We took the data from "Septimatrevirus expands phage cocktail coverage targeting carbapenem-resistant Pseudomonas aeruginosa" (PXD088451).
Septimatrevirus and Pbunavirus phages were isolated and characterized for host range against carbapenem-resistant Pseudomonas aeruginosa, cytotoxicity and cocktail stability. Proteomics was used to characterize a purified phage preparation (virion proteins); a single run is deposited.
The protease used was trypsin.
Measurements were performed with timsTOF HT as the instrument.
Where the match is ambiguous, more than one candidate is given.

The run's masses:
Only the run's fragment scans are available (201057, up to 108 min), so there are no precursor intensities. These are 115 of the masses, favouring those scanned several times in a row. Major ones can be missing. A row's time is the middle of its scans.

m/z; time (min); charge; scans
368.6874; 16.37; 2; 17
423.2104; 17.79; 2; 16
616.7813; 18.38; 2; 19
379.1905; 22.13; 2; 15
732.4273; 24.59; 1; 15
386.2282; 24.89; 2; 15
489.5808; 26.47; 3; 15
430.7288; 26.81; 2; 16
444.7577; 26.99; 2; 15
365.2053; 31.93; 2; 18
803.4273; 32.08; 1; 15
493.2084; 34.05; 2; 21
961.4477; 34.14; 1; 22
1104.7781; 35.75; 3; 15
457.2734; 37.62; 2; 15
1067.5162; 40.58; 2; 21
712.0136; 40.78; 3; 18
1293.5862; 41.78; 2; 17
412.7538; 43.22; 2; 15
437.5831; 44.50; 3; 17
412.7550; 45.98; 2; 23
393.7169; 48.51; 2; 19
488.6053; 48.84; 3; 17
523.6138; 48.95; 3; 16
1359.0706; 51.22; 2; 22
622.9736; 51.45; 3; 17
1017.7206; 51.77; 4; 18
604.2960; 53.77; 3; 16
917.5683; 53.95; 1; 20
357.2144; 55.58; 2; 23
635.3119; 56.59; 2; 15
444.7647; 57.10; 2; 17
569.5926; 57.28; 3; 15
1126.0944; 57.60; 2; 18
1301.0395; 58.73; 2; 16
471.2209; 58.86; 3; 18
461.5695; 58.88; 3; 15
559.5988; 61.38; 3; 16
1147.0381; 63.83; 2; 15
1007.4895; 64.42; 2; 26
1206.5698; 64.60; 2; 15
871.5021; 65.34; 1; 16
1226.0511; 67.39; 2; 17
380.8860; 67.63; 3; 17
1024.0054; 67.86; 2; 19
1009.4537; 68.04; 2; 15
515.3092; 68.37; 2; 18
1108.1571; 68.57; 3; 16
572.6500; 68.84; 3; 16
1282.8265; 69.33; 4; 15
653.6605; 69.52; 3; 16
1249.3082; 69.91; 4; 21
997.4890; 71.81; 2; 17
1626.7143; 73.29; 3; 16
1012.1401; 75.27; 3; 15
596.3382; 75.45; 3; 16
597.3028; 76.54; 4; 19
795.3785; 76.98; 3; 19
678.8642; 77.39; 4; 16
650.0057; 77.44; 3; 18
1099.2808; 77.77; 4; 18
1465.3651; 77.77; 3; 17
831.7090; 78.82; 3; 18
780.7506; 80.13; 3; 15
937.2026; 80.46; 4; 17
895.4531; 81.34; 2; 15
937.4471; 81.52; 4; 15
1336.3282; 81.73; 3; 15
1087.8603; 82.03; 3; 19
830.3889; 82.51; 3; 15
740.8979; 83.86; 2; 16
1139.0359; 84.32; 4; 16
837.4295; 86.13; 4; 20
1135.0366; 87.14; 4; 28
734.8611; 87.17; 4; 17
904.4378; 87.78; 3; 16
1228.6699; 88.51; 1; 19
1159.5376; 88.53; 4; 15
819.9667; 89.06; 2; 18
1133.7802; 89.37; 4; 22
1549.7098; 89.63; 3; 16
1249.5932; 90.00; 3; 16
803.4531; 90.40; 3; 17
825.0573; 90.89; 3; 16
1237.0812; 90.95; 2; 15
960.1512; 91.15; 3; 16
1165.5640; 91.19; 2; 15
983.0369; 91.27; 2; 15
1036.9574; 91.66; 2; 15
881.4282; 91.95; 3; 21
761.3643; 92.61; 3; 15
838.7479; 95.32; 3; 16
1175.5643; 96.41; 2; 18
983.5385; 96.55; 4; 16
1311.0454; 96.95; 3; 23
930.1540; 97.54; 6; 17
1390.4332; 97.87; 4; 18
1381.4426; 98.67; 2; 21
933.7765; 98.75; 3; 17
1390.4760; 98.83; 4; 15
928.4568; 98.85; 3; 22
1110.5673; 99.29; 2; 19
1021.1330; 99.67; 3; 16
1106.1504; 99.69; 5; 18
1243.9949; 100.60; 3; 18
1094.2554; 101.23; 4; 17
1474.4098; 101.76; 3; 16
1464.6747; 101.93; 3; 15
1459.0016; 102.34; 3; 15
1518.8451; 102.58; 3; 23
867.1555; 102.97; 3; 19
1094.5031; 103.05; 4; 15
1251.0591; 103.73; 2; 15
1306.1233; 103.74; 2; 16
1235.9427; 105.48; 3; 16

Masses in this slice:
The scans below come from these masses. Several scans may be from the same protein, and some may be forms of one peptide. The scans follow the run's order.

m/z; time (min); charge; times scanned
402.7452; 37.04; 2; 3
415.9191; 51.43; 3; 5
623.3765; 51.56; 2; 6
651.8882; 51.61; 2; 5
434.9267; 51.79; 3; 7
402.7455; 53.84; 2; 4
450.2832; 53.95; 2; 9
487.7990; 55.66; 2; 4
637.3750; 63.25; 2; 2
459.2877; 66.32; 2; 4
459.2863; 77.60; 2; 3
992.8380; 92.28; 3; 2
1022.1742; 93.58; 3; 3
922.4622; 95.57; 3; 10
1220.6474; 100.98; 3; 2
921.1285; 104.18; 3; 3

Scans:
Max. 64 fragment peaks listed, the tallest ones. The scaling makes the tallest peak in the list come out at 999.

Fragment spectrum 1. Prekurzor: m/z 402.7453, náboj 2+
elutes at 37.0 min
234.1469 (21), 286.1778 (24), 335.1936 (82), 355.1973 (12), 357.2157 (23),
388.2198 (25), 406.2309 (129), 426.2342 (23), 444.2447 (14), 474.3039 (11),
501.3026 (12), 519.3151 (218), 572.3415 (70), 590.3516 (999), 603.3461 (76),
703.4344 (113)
Possible identities: {"TLALATSK": "99%"}
Protein: Capsid and scaffold protein (A0A6M4B771, Pseudomonas phage Epa15)
Fragment annotation: 234.1469 = y2, 286.1778 = b3, 335.1936 = y3, 357.2157 = internal ALAT, 388.2198 = y4-H2O, 406.2309 = y4, 501.3026 = y5-H2O, 519.3151 = y5, 572.3415 = y6-H2O, 590.3516 = y6, 703.4344 = y7

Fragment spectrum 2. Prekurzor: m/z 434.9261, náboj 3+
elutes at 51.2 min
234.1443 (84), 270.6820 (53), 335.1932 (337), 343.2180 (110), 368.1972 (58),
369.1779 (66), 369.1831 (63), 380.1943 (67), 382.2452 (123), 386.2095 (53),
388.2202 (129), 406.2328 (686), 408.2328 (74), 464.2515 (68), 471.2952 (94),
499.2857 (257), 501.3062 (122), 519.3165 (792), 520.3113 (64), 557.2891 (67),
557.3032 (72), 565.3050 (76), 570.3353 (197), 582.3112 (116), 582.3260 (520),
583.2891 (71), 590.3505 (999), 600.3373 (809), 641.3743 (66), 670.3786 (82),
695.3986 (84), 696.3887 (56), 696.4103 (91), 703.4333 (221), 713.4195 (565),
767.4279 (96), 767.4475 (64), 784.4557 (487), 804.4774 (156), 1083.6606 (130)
Possible identities: {"AEK[Carbamidomethyl]ITLALATSK": "35%", "[Carbamidomethyl]-AEKITLALATSK": "35%", "none of these": "30%"}
Protein: Capsid and scaffold protein (A0A6M4B771, Pseudomonas phage Epa15), if the peptide is right
Fragment annotation (best match): 234.1443 = y2, 335.1932 = y3, 343.2180 = y7-H2O 2+, 368.1972 = b3-H2O, 369.1779 = b3-NH3, 386.2095 = b3, 388.2202 = y4-H2O, 406.2328 = y4, 471.2952 = a4, 499.2857 = b4, 501.3062 = y5-H2O, 519.3165 = y5, 582.3260 = b5-H2O, 590.3505 = y6, 600.3373 = b5, 695.3986 = b6-H2O, 696.3887 = b6-NH3, 703.4333 = y7, 713.4195 = b6, 767.4279 = b7-NH3, 784.4557 = b7, 804.4774 = y8

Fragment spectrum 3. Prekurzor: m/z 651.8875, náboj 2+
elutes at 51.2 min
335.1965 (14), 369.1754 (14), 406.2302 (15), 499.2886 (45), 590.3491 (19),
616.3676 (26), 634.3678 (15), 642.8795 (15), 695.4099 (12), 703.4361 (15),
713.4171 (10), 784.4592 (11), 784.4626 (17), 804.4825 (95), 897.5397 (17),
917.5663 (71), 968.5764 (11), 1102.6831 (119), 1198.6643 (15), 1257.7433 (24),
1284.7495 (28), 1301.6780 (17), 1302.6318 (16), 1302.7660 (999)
Compared with scan 1, this peptide measures about 498.28 Da heavier. Recurring here: scan 1's y3, y4, y6 and y7. Moved by the same mass: that scan's b3 to 784.4592 (b7 here).
Possible identities: {"AEK[Carbamidomethyl]ITLALATSK": "75%", "none of these": "25%"}
Protein: Capsid and scaffold protein (A0A6M4B771, Pseudomonas phage Epa15), if the peptide is right
Fragment annotation: 335.1965 = y3, 369.1754 = b3-NH3, 406.2302 = y4, 499.2886 = b4, 590.3491 = y6, 616.3676 = y11 2+, 642.8795 = prec-H2O 2+, 695.4099 = b6-H2O, 703.4361 = y7, 713.4171 = b6, 784.4592 = b7, 804.4825 = y8, 897.5397 = b8, 917.5663 = y9, 968.5764 = b9, 1102.6831 = y10, 1302.7660 = prec

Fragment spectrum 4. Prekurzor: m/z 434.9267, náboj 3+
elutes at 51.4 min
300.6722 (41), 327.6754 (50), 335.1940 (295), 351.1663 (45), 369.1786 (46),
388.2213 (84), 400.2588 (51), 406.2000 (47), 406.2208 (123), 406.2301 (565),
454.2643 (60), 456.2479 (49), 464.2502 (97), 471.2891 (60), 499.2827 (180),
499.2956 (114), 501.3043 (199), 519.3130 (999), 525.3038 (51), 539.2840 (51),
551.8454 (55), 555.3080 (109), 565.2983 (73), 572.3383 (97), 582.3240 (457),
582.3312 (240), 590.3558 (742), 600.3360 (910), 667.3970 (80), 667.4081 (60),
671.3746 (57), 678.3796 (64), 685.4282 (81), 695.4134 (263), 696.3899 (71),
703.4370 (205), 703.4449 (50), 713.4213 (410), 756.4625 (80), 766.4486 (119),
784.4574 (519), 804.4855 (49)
Compared with scan 1, the neutral mass is about 498.28 Da heavier. Recurring here: scan 1's y3, y4, y5, y6 and y7. Shifted by that mass: that scan's b3 to 784.4574 (b7 here).
Possible identities: {"AEK[Carbamidomethyl]ITLALATSK": "60%", "[Carbamidomethyl]-AEKITLALATSK": "10%", "none of these": "30%"}
Protein: Capsid and scaffold protein (A0A6M4B771, Pseudomonas phage Epa15), if the peptide is right
Fragment annotation (best match): 300.6722 = b5 2+, 335.1940 = y3, 369.1786 = b3-NH3, 388.2213 = y4-H2O, 400.2588 = internal K[Carbamidomethyl]IT, 406.2301 = y4, 501.3043 = y5-H2O, 519.3130 = y5, 551.8454 = y10 2+, 572.3383 = y6-H2O, 582.3240 = b5-H2O, 590.3558 = y6, 600.3360 = b5, 685.4282 = y7-H2O, 695.4134 = b6-H2O, 696.3899 = b6-NH3, 703.4370 = y7, 713.4213 = b6, 756.4625 = a7, 766.4486 = b7-H2O, 784.4574 = b7, 804.4855 = y8

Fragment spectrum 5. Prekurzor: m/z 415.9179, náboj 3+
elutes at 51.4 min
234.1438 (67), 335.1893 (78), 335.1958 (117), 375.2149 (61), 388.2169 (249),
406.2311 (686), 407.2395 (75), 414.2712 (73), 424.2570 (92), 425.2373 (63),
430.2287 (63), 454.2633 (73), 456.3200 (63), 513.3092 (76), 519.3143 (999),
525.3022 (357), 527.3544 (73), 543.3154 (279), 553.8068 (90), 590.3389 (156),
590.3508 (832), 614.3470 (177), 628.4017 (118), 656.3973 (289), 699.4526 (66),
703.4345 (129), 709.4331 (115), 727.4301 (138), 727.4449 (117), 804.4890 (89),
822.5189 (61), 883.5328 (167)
Against scan 1, the neutral mass is about 441.26 Da heavier. Recurring here: that scan's y2, y3, y4, y5, y6 and y7. Moved by the same mass: that scan's b3 to 727.4301 (b7 here).
Possible identities: {"AEKITLALATSK": "99%"}
Protein: Capsid and scaffold protein (A0A6M4B771, Pseudomonas phage Epa15)
Fragment annotation: 234.1438 = y2, 335.1893 = y3, 388.2169 = y4-H2O, 406.2311 = y4, 424.2570 = b4-H2O, 425.2373 = b4-NH3, 456.3200 = internal KITL, 519.3143 = y5, 525.3022 = b5-H2O, 543.3154 = b5, 590.3508 = y6, 628.4017 = a6, 656.3973 = b6, 703.4345 = y7, 709.4331 = b7-H2O, 727.4301 = b7, 804.4890 = y8, 822.5189 = b8-H2O

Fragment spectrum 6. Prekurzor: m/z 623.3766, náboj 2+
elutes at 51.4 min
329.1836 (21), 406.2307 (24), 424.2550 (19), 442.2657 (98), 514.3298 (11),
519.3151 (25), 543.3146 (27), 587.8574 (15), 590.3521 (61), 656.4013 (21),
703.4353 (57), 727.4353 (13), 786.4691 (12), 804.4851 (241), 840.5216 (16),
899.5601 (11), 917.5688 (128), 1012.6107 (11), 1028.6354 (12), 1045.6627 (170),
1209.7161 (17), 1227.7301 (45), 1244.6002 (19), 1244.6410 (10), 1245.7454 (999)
Same neutral mass as scan 5, at another charge and at about the same time. The peaks in common include scan 5's b5, b6, b7, y4, y5, y6, y7 and y8.
Possible identities: {"AEKITLALATSK": "99%"}
Protein: Capsid and scaffold protein (A0A6M4B771, Pseudomonas phage Epa15)
Fragment annotation: 329.1836 = b3, 406.2307 = y4, 424.2550 = b4-H2O, 442.2657 = b4, 514.3298 = y10-H2O 2+, 519.3151 = y5, 543.3146 = b5, 587.8574 = y11 2+, 590.3521 = y6, 656.4013 = b6, 703.4353 = y7, 727.4353 = b7, 786.4691 = y8-H2O, 804.4851 = y8, 840.5216 = b8, 899.5601 = y9-H2O, 917.5688 = y9, 1012.6107 = b10, 1028.6354 = y10-NH3, 1045.6627 = y10, 1245.7454 = prec

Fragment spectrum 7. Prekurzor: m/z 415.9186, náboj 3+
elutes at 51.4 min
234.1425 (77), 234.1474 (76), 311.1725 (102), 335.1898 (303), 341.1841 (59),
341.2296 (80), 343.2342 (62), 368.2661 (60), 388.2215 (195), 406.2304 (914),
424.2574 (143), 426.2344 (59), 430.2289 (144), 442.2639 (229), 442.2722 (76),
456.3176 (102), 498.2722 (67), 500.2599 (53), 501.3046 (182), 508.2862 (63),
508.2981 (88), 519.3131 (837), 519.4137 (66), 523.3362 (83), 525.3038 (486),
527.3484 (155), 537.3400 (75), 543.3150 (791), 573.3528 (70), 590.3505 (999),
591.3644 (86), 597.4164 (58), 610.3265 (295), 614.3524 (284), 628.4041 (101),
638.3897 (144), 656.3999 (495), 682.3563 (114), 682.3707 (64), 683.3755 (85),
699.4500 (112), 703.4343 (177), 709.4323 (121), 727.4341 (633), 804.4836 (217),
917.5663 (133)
Same precursor as scan 5 and at about the same time. Recurring here: scan 5's b7, y2, y3, y4, y5, y6, y7 and y8.
Possible identities: {"AEKITLALATSK": "99%"}
Protein: Capsid and scaffold protein (A0A6M4B771, Pseudomonas phage Epa15)
Fragment annotation: 234.1425 = y2, 311.1725 = b3-H2O, 335.1898 = y3, 343.2342 = internal KIT, 388.2215 = y4-H2O, 406.2304 = y4, 424.2574 = b4-H2O, 442.2639 = b4, 456.3176 = internal KITL, 501.3046 = y5-H2O, 519.3131 = y5, 523.3362 = y10 2+, 525.3038 = b5-H2O, 543.3150 = b5, 590.3505 = y6, 628.4041 = a6, 638.3897 = b6-H2O, 656.3999 = b6, 703.4343 = y7, 709.4323 = b7-H2O, 727.4341 = b7, 804.4836 = y8, 917.5663 = y9

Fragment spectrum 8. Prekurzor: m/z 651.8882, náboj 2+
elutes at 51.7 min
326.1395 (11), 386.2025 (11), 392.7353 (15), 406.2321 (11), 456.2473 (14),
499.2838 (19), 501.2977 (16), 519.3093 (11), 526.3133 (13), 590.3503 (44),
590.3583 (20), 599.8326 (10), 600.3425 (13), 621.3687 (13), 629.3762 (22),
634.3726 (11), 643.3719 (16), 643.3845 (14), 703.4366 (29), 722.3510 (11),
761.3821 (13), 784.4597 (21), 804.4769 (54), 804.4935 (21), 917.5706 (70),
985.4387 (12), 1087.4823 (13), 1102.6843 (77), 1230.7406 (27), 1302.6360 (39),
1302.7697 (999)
Against scan 6, this peptide measures about 57.02 Da heavier. The peaks in common include scan 6's y4, y5, y6, y7, y8 and y9. Moved by the same mass: that scan's b3 to 386.2025, b4 to 499.2838, b5 to 600.3425, b7 to 784.4597, y10 to 1102.6843.
Possible identities: {"AEK[Carbamidomethyl]ITLALATSK": "75%", "none of these": "25%"}
Protein: Capsid and scaffold protein (A0A6M4B771, Pseudomonas phage Epa15), if the peptide is right
Fragment annotation: 386.2025 = b3, 392.7353 = b7 2+, 406.2321 = y4, 499.2838 = b4, 501.2977 = y5-H2O, 519.3093 = y5, 526.3133 = b10-H2O 2+, 590.3503 = y6, 600.3425 = b5, 643.3719 = prec-NH3 2+, 703.4366 = y7, 784.4597 = b7, 804.4769 = y8, 917.5706 = y9, 1102.6843 = y10, 1302.7697 = prec

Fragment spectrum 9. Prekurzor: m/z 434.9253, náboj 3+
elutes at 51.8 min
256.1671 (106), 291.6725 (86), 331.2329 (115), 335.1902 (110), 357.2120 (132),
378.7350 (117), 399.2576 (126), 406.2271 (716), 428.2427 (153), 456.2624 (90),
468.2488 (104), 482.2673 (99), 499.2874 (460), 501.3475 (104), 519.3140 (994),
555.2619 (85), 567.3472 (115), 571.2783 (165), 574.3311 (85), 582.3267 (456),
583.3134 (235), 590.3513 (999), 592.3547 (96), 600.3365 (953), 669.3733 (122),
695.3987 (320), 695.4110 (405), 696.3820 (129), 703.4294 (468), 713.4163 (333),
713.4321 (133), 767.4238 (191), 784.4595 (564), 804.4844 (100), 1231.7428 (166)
Possible identities: {"[Carbamidomethyl]-AEKITLALATSK": "45%", "AEK[Carbamidomethyl]ITLALATSK": "25%", "none of these": "30%"}
Protein: Capsid and scaffold protein (A0A6M4B771, Pseudomonas phage Epa15), if the peptide is right
Fragment annotation (best match): 256.1671 = internal ALA, 335.1902 = y3, 357.2120 = b6 2+, 399.2576 = internal ITLA, 406.2271 = y4, 482.2673 = b4-NH3, 499.2874 = b4, 519.3140 = y5, 582.3267 = b5-H2O, 583.3134 = b5-NH3, 590.3513 = y6, 600.3365 = b5, 695.4110 = b6-H2O, 696.3820 = b6-NH3, 703.4294 = y7, 713.4163 = b6, 767.4238 = b7-NH3, 784.4595 = b7, 804.4844 = y8

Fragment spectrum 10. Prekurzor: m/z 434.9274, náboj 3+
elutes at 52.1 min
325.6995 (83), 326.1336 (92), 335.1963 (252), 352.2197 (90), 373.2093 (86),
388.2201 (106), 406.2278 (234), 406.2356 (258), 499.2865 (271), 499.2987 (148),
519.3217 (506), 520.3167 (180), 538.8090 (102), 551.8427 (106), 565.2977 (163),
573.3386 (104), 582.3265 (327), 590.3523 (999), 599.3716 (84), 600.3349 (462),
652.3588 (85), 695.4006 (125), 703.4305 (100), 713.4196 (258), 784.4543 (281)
Against scan 6, the neutral mass is about 57.02 Da heavier. Recurring here: scan 6's y4, y5, y6 and y7. Shifted by that mass: that scan's b4 to 499.2865, b5 to 600.3349, b6 to 713.4196, b7 to 784.4543.
Possible identities: {"AEK[Carbamidomethyl]ITLALATSK": "65%", "[Carbamidomethyl]-AEKITLALATSK": "5%", "none of these": "30%"}
Protein: Capsid and scaffold protein (A0A6M4B771, Pseudomonas phage Epa15), if the peptide is right
Fragment annotation (best match): 335.1963 = y3, 352.2197 = y7 2+, 373.2093 = internal LATS, 388.2201 = y4-H2O, 406.2278 = y4, 499.2865 = b4, 519.3217 = y5, 551.8427 = y10 2+, 582.3265 = b5-H2O, 590.3523 = y6, 600.3349 = b5, 695.4006 = b6-H2O, 703.4305 = y7, 713.4196 = b6, 784.4543 = b7

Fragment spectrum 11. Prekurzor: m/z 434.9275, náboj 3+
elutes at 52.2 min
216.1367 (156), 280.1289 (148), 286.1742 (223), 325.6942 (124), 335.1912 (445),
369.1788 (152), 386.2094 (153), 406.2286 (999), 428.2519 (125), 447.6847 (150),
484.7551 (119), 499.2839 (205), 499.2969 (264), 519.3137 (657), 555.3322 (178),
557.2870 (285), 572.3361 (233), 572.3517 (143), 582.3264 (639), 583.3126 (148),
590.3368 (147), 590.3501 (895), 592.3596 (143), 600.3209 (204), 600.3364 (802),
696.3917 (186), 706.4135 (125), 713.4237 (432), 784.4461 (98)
Possible identities: {"[Carbamidomethyl]-AEKITLALATSK": "45%", "AEK[Carbamidomethyl]ITLALATSK": "30%", "none of these": "25%"}
Protein: Capsid and scaffold protein (A0A6M4B771, Pseudomonas phage Epa15), if the peptide is right
Fragment annotation (best match): 216.1367 = y2-H2O, 286.1742 = internal TLA, 335.1912 = y3, 369.1788 = b3-NH3, 386.2094 = b3, 406.2286 = y4, 499.2839 = b4, 519.3137 = y5, 572.3361 = y6-H2O, 582.3264 = b5-H2O, 583.3126 = b5-NH3, 590.3501 = y6, 600.3364 = b5, 696.3917 = b6-NH3, 713.4237 = b6, 784.4461 = b7

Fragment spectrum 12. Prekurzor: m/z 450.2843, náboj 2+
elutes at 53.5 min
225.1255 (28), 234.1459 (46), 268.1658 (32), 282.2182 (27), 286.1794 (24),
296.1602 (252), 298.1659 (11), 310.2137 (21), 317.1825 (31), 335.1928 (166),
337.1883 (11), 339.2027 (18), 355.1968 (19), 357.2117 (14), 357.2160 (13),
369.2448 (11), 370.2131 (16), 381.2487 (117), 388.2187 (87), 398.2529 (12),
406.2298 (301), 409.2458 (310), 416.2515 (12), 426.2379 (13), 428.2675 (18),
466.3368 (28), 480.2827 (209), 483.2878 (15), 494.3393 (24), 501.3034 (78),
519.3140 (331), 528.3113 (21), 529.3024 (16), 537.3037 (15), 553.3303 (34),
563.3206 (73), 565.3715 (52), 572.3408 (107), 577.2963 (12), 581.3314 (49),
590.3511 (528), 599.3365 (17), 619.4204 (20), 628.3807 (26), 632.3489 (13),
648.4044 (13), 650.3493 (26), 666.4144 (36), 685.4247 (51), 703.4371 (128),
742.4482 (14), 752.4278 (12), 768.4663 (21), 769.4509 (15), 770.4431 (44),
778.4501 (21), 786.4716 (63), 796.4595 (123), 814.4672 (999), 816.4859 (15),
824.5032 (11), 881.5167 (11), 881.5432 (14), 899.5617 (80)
Against scan 1, the neutral mass is about 95.08 Da heavier. Recurring here: scan 1's y2, y3, y4, y5, y6 and y7. Shifted by that mass: that scan's b3 to 381.2487 (b4 here).
Possible identities: {"IT[Dehydrated]LALATSK": "90%"}
Protein: Capsid and scaffold protein (A0A6M4B771, Pseudomonas phage Epa15)
Fragment annotation: 234.1459 = y2, 268.1658 = internal T[Dehydrated]LA, 282.2182 = a3, 310.2137 = b3, 317.1825 = y3-H2O, 335.1928 = y3, 357.2117 = internal ALAT, 381.2487 = b4, 388.2187 = y4-H2O, 406.2298 = y4, 466.3368 = a5, 494.3393 = b5, 501.3034 = y5-H2O, 519.3140 = y5, 565.3715 = b6, 572.3408 = y6-H2O, 590.3511 = y6, 648.4044 = b7-H2O, 666.4144 = b7, 685.4247 = y7-H2O, 703.4371 = y7, 768.4663 = y8-H2O, 769.4509 = y8-NH3, 786.4716 = y8, 899.5617 = prec

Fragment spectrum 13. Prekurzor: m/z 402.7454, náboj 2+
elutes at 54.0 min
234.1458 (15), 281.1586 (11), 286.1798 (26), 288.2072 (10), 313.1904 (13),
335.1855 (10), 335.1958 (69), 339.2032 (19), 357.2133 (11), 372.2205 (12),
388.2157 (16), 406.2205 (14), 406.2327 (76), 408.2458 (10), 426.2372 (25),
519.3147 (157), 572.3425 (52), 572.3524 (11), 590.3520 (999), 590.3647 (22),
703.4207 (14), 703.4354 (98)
The same precursor as scan 1, but 17 min later. Recurring here: that scan's b3, y2, y3, y4, y5, y6 and y7.
Possible identities: {"TLALATSK": "99%"}
Protein: Capsid and scaffold protein (A0A6M4B771, Pseudomonas phage Epa15)
Fragment annotation: 234.1458 = y2, 286.1798 = b3, 335.1958 = y3, 357.2133 = internal ALAT, 388.2157 = y4-H2O, 406.2327 = y4, 519.3147 = y5, 572.3425 = y6-H2O, 590.3520 = y6, 703.4354 = y7

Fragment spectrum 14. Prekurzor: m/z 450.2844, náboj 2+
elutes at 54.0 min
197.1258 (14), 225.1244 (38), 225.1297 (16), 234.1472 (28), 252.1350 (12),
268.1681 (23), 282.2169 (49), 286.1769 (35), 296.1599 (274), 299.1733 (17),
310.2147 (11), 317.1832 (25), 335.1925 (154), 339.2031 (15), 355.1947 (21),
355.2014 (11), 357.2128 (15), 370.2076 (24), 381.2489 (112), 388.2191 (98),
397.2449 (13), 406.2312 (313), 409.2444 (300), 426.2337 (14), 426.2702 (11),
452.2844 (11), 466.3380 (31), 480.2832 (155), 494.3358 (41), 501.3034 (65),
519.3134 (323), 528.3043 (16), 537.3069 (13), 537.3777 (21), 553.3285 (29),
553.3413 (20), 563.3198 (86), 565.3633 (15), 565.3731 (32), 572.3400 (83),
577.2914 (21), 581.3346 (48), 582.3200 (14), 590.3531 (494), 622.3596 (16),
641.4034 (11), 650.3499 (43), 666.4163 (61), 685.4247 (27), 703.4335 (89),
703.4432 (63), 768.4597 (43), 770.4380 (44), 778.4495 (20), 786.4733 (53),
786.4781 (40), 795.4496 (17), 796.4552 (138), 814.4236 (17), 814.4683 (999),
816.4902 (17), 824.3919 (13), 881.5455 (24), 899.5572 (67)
Same precursor as scan 12 and at about the same time. Recurring here: that scan's b7, y2, y3, y4, y5, y6, y7 and y8.
Possible identities: {"IT[Dehydrated]LALATSK": "90%"}
Protein: Capsid and scaffold protein (A0A6M4B771, Pseudomonas phage Epa15)
Fragment annotation: 197.1258 = b2, 234.1472 = y2, 268.1681 = internal T[Dehydrated]LA, 282.2169 = a3, 286.1769 = internal LAT, 310.2147 = b3, 317.1832 = y3-H2O, 335.1925 = y3, 357.2128 = internal ALAT, 381.2489 = b4, 388.2191 = y4-H2O, 406.2312 = y4, 466.3380 = a5, 494.3358 = b5, 501.3034 = y5-H2O, 519.3134 = y5, 537.3777 = a6, 565.3731 = b6, 572.3400 = y6-H2O, 590.3531 = y6, 666.4163 = b7, 685.4247 = y7-H2O, 703.4335 = y7, 768.4597 = y8-H2O, 786.4733 = y8, 899.5572 = prec

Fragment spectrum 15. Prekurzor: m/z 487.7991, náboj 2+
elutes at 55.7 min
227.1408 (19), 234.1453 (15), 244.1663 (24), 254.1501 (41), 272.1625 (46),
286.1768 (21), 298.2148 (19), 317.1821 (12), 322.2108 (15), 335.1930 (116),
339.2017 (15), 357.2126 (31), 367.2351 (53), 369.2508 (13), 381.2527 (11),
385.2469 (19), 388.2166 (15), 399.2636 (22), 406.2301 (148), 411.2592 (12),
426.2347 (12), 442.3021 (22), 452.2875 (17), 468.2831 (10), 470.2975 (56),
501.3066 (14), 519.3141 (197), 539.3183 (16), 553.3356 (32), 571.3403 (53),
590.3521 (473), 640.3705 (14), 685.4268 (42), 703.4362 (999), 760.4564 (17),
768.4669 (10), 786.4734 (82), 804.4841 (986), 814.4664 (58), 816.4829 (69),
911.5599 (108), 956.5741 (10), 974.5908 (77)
Against scan 14, the neutral mass is about 75.03 Da heavier. The peaks in common include scan 14's y2, y3, y4, y5, y6 and y7. Shifted by that mass: that scan's b2 to 272.1625, b3 to 385.2469.
Possible identities: {"[Carbamidomethyl]-ITLALATSK": "85%", "none of these": "15%"}
Protein: Capsid and scaffold protein (A0A6M4B771, Pseudomonas phage Epa15)
Fragment annotation: 234.1453 = y2, 244.1663 = a2, 254.1501 = b2-H2O, 272.1625 = b2, 286.1768 = internal TLA, 298.2148 = internal LAL, 317.1821 = y3-H2O, 335.1930 = y3, 357.2126 = internal ALAT, 367.2351 = b3-H2O, 369.2508 = internal LALA, 385.2469 = b3, 388.2166 = y4-H2O, 399.2636 = internal TLAL, 406.2301 = y4, 501.3066 = y5-H2O, 519.3141 = y5, 590.3521 = y6, 685.4268 = y7-H2O, 703.4362 = y7, 786.4734 = y8-H2O, 804.4841 = y8, 974.5908 = prec

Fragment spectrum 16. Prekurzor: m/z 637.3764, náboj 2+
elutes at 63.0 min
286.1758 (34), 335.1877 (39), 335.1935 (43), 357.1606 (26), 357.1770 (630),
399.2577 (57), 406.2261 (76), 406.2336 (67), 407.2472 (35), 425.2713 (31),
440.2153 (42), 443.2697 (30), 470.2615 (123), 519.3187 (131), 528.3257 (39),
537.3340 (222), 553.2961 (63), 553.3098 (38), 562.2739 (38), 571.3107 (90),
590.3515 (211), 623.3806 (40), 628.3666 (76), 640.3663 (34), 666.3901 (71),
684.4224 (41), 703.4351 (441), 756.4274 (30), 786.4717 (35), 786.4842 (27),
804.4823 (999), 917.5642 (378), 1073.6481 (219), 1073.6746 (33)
Relative to scan 6, this peptide measures about 28.00 Da heavier. Shared peaks include that scan's y4, y5, y6, y7, y8 and y9. Moved by the same mass: scan 6's b3 to 357.1770, b4 to 470.2615, b5 to 571.3107, y10 to 1073.6481.
Possible identities: {"AEK[Formyl]ITLALATSK": "90%"}
Protein: Capsid and scaffold protein (A0A6M4B771, Pseudomonas phage Epa15)
Fragment annotation: 286.1758 = internal TLA, 335.1935 = y3, 357.1770 = b3, 399.2577 = internal ITLA, 406.2261 = y4, 470.2615 = b4, 519.3187 = y5, 528.3257 = y10-H2O 2+, 537.3340 = y10 2+, 553.2961 = b5-H2O, 571.3107 = b5, 590.3515 = y6, 628.3666 = prec-H2O 2+, 666.3901 = b6-H2O, 703.4351 = y7, 786.4717 = y8-H2O, 804.4823 = y8, 917.5642 = y9, 1073.6481 = y10

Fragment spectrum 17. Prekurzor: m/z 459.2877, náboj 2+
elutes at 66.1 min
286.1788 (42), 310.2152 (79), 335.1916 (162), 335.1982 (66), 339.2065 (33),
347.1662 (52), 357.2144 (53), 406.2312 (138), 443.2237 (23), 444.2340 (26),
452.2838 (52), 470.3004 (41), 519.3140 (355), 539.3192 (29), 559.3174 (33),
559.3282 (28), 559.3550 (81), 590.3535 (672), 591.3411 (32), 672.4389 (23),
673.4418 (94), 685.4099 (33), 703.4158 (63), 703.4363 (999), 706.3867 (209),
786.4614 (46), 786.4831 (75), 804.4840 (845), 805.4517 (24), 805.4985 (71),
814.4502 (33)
Compared with scan 15, the neutral mass is about 57.02 Da lighter. Shared peaks include scan 15's y3, y4, y5, y6, y7 and y8.
Possible identities: {"ITLALATSK": "99%"}
Protein: Capsid and scaffold protein (A0A6M4B771, Pseudomonas phage Epa15)
Fragment annotation: 286.1788 = internal TLA, 310.2152 = b3-H2O, 335.1916 = y3, 357.2144 = internal ALAT, 406.2312 = y4, 519.3140 = y5, 590.3535 = y6, 703.4363 = y7, 804.4840 = y8

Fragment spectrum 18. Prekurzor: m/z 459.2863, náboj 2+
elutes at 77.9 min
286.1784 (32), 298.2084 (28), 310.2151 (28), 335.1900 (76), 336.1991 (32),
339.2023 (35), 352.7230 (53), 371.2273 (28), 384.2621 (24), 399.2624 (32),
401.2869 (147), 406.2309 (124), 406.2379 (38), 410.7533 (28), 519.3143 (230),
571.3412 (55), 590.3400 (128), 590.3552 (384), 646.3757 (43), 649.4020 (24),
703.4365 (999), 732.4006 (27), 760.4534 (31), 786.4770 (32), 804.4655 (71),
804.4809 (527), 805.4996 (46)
Same precursor as scan 17, but 12 min later. Recurring here: that scan's y3, y4, y5, y6, y7 and y8.
Possible identities: {"ITLALATSK": "99%"}
Protein: Capsid and scaffold protein (A0A6M4B771, Pseudomonas phage Epa15)
Fragment annotation: 286.1784 = internal TLA, 310.2151 = b3-H2O, 335.1900 = y3, 399.2624 = b4, 406.2309 = y4, 519.3143 = y5, 590.3552 = y6, 703.4365 = y7, 786.4770 = y8-H2O, 804.4809 = y8

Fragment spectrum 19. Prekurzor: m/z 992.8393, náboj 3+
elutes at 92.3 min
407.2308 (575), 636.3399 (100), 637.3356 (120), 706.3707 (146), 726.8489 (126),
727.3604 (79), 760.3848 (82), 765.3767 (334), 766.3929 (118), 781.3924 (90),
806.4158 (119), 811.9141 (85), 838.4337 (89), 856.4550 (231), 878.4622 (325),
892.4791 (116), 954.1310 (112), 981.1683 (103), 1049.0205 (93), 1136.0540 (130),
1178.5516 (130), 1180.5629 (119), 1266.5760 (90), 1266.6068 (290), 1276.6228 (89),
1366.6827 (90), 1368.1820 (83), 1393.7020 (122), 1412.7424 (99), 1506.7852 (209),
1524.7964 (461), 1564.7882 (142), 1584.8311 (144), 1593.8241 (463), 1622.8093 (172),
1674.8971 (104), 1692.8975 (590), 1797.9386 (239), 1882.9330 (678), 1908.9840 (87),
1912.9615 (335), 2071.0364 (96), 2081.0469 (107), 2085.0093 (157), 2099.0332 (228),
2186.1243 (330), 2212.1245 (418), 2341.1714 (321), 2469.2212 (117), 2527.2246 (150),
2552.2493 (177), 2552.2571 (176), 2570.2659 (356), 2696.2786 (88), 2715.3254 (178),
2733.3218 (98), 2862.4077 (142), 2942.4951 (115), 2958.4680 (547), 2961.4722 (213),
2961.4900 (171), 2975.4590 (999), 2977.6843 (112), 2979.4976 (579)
Possible identities: {"SKVDYLSVTTPYGISVSDWIEQTYPK": "99%"}
Protein: Capsid and scaffold protein (A0A6M4B771, Pseudomonas phage Epa15)
Fragment annotation: 407.2308 = y3, 636.3399 = y5, 706.3707 = b6, 726.8489 = y12 2+, 765.3767 = y6, 806.4158 = b15 2+, 811.9141 = y14 2+, 878.4622 = y7, 892.4791 = b8, 1136.0540 = y20 2+, 1266.6068 = y10, 1276.6228 = b23-H2O 2+, 1393.7020 = b13-H2O, 1506.7852 = b14-H2O, 1524.7964 = b14, 1593.8241 = b15-H2O, 1622.8093 = y14, 1692.8975 = b16-H2O, 1797.9386 = b17, 1882.9330 = y16, 1912.9615 = b18, 2071.0364 = a19, 2081.0469 = b19-H2O, 2085.0093 = y18, 2099.0332 = b19, 2212.1245 = b20, 2341.1714 = b21, 2469.2212 = b22, 2552.2571 = b23-H2O, 2570.2659 = b23, 2715.3254 = b24-H2O, 2733.3218 = b24

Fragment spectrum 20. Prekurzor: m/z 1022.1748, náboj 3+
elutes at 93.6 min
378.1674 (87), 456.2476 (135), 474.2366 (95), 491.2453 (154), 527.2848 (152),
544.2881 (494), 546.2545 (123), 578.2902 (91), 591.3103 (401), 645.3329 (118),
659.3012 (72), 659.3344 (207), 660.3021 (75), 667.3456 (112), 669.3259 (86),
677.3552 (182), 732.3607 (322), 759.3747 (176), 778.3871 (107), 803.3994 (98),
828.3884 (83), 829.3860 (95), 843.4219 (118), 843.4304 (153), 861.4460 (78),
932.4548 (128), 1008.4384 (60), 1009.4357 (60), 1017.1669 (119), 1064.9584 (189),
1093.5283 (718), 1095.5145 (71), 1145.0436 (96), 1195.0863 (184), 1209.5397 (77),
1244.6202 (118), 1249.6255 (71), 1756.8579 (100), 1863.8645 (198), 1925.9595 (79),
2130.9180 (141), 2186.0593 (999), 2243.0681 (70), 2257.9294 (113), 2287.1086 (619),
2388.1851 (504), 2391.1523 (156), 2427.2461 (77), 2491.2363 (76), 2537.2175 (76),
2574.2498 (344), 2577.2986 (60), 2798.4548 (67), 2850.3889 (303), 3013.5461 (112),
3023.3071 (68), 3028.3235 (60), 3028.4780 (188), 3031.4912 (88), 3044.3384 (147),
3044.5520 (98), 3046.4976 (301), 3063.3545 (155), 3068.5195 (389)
Possible identities: {"VDYLSVTTPYGISVSDWIEQTYPKM[Oxidation]R": "90%"}
Protein: Capsid and scaffold protein (A0A6M4B771, Pseudomonas phage Epa15)
Fragment annotation: 378.1674 = b3, 491.2453 = b4, 578.2902 = b5, 591.3103 = y9 2+, 659.3344 = b6-H2O, 677.3552 = b6, 778.3871 = b7, 861.4460 = b8-H2O, 1093.5283 = y18 2+, 1925.9595 = y16, 2186.0593 = y18, 2287.1086 = y19, 2388.1851 = y20, 2574.2498 = y22, 2850.3889 = y24

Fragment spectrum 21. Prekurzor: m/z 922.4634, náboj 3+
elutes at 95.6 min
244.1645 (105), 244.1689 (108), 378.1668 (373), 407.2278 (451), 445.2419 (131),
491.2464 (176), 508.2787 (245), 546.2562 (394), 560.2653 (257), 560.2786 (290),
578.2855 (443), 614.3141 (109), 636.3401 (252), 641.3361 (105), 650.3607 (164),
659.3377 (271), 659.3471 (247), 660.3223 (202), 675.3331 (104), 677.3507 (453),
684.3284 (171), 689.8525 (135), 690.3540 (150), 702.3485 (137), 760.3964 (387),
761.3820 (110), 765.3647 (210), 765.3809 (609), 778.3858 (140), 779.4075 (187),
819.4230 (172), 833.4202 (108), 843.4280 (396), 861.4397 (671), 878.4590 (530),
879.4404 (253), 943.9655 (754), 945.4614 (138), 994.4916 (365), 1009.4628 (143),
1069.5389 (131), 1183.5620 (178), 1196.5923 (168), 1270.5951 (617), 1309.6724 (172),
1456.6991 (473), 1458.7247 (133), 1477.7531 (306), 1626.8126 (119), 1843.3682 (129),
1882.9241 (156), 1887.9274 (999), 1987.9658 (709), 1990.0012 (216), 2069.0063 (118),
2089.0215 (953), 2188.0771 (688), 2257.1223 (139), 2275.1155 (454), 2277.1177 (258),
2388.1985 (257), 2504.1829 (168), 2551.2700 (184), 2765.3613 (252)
Compared with scan 19, this peptide measures about 211.13 Da lighter. Recurring here: scan 19's y3, y5, y6 and y7. Moved by the same mass: scan 19's b19 to 1887.9274 (b17 here).
Possible identities: {"VDYLSVTTPYGISVSDW[Trp->Kynurenin]IEQTYPK": "90%"}
Protein: Capsid and scaffold protein (A0A6M4B771, Pseudomonas phage Epa15)
Fragment annotation: 244.1645 = y2, 378.1668 = b3, 407.2278 = y3, 491.2464 = b4, 508.2787 = y4, 560.2653 = b5-H2O, 578.2855 = b5, 636.3401 = y5, 659.3377 = b6-H2O, 677.3507 = b6, 760.3964 = b7-H2O, 765.3809 = y6, 778.3858 = b7, 861.4397 = b8-H2O, 878.4590 = y7, 879.4404 = b8, 943.9655 = y16 2+, 994.4916 = y17 2+, 1183.5620 = y9, 1196.5923 = b11, 1270.5951 = y10, 1309.6724 = b12, 1456.6991 = y12, 1477.7531 = b14-H2O, 1626.8126 = y14, 1887.9274 = b17, 1987.9658 = y17, 2089.0215 = y18, 2188.0771 = y19, 2257.1223 = y20-H2O, 2275.1155 = y20, 2388.1985 = y21, 2504.1829 = b22-H2O, 2551.2700 = y22, 2765.3613 = prec

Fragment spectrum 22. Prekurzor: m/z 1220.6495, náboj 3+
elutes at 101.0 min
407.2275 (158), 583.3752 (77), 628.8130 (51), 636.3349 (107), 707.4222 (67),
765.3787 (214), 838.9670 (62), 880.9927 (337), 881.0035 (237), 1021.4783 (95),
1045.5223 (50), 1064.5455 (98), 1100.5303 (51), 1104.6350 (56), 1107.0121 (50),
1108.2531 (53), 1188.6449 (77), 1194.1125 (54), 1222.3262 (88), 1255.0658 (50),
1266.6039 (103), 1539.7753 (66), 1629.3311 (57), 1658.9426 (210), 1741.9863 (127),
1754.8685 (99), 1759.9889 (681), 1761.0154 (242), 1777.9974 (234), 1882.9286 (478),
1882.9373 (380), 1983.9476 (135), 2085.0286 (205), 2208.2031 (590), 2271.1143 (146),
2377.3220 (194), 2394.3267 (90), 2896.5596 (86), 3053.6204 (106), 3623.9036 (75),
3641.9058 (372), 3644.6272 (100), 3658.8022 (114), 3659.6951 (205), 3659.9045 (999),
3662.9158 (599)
Compared with scan 19, this peptide measures about 683.43 Da heavier. The peaks in common include that scan's y3, y5, y6, y10, y16 and y18. Moved by the same mass: scan 19's b14 to 2208.2031 (b21 here).
Possible identities: {"ITLALATSKVDYLSVTTPYGISVSDWIEQTYPK": "90%"}
Protein: Capsid and scaffold protein (A0A6M4B771, Pseudomonas phage Epa15)
Fragment annotation: 407.2275 = y3, 583.3752 = b6, 636.3349 = y5, 765.3787 = y6, 838.9670 = b16 2+, 880.9927 = b17-NH3 2+, 1064.5455 = y8, 1188.6449 = b23-H2O 2+, 1266.6039 = y10, 1658.9426 = b16-H2O, 1759.9889 = b17-H2O, 1777.9974 = b17, 1882.9286 = y16, 1983.9476 = y17, 2085.0286 = y18, 2208.2031 = b21, 2271.1143 = y20, 2377.3220 = b23-NH3, 2394.3267 = b23, 3659.9045 = prec

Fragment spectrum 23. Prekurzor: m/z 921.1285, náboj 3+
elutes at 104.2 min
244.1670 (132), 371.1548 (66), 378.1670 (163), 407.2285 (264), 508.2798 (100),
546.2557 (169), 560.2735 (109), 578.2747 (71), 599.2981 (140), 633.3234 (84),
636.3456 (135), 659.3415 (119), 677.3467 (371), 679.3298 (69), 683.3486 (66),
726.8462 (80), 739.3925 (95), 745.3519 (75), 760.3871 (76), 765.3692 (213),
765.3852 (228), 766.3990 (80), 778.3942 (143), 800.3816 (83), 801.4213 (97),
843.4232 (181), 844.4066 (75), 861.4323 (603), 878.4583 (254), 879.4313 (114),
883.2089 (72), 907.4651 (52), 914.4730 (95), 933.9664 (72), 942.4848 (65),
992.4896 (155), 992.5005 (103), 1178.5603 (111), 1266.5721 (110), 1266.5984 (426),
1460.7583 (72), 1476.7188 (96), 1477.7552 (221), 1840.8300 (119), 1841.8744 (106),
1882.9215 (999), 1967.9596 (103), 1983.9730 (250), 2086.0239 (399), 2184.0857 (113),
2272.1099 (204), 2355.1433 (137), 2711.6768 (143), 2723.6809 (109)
Compared with scan 21, this peptide measures about 4.00 Da lighter. The peaks in common include that scan's b7, b8, y2, y3, y4, y5, y6 and y7. Shifted by that mass, divided by the ion's charge: that scan's y10 to 1266.5984, y17 to 1983.9730, y17 2+ to 992.4896, y19 to 2184.0857.
Possible identities: {"VDYLSVTTPYGISVSDWIEQTYPK": "99%"}
Protein: Capsid and scaffold protein (A0A6M4B771, Pseudomonas phage Epa15)
Fragment annotation: 244.1670 = y2, 378.1670 = b3, 407.2285 = y3, 508.2798 = y4, 560.2735 = b5-H2O, 578.2747 = b5, 636.3456 = y5, 659.3415 = b6-H2O, 677.3467 = b6, 683.3486 = y11 2+, 726.8462 = y12 2+, 760.3871 = b7-H2O, 765.3852 = y6, 778.3942 = b7, 861.4323 = b8-H2O, 878.4583 = y7, 879.4313 = b8, 992.4896 = y17 2+, 1178.5603 = b11-H2O, 1266.5984 = y10, 1477.7552 = b14-H2O, 1882.9215 = y16, 1983.9730 = y17, 2184.0857 = y19, 2355.1433 = b21

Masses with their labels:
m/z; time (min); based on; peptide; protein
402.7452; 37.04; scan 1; TLALATSK; Capsid and scaffold protein (A0A6M4B771)
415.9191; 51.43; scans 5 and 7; AEKITLALATSK; Capsid and scaffold protein (A0A6M4B771)
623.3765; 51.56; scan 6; AEKITLALATSK; Capsid and scaffold protein (A0A6M4B771)
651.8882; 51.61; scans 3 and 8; AEK[Carbamidomethyl]ITLALATSK (uncertain); Capsid and scaffold protein (A0A6M4B771), if the peptide is right
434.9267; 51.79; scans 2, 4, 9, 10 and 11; AEK[Carbamidomethyl]ITLALATSK (uncertain); Capsid and scaffold protein (A0A6M4B771), if the peptide is right
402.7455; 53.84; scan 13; TLALATSK; Capsid and scaffold protein (A0A6M4B771)
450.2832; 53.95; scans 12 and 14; IT[Dehydrated]LALATSK; Capsid and scaffold protein (A0A6M4B771)
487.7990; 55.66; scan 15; [Carbamidomethyl]-ITLALATSK; Capsid and scaffold protein (A0A6M4B771)
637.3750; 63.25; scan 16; AEK[Formyl]ITLALATSK; Capsid and scaffold protein (A0A6M4B771)
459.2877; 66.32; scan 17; ITLALATSK; Capsid and scaffold protein (A0A6M4B771)
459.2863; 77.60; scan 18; ITLALATSK; Capsid and scaffold protein (A0A6M4B771)
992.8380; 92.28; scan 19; SKVDYLSVTTPYGISVSDWIEQTYPK; Capsid and scaffold protein (A0A6M4B771)
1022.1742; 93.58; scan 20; VDYLSVTTPYGISVSDWIEQTYPKM[Oxidation]R; Capsid and scaffold protein (A0A6M4B771)
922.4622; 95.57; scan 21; VDYLSVTTPYGISVSDW[Trp->Kynurenin]IEQTYPK; Capsid and scaffold protein (A0A6M4B771)
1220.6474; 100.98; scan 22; ITLALATSKVDYLSVTTPYGISVSDWIEQTYPK; Capsid and scaffold protein (A0A6M4B771)
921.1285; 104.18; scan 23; VDYLSVTTPYGISVSDWIEQTYPK; Capsid and scaffold protein (A0A6M4B771)

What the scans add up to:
- Scans 1, 5, 6, 7, 12, 13, 14, 15, 16, 17, 18, 19, 20, 21, 22 and 23: 7 peptides of Capsid and scaffold protein (A0A6M4B771, Pseudomonas phage Epa15). These scans cover residues 258-295 of its 382 residues. Scans 2, 3, 4, 8, 9, 10 and 11 may belong here too.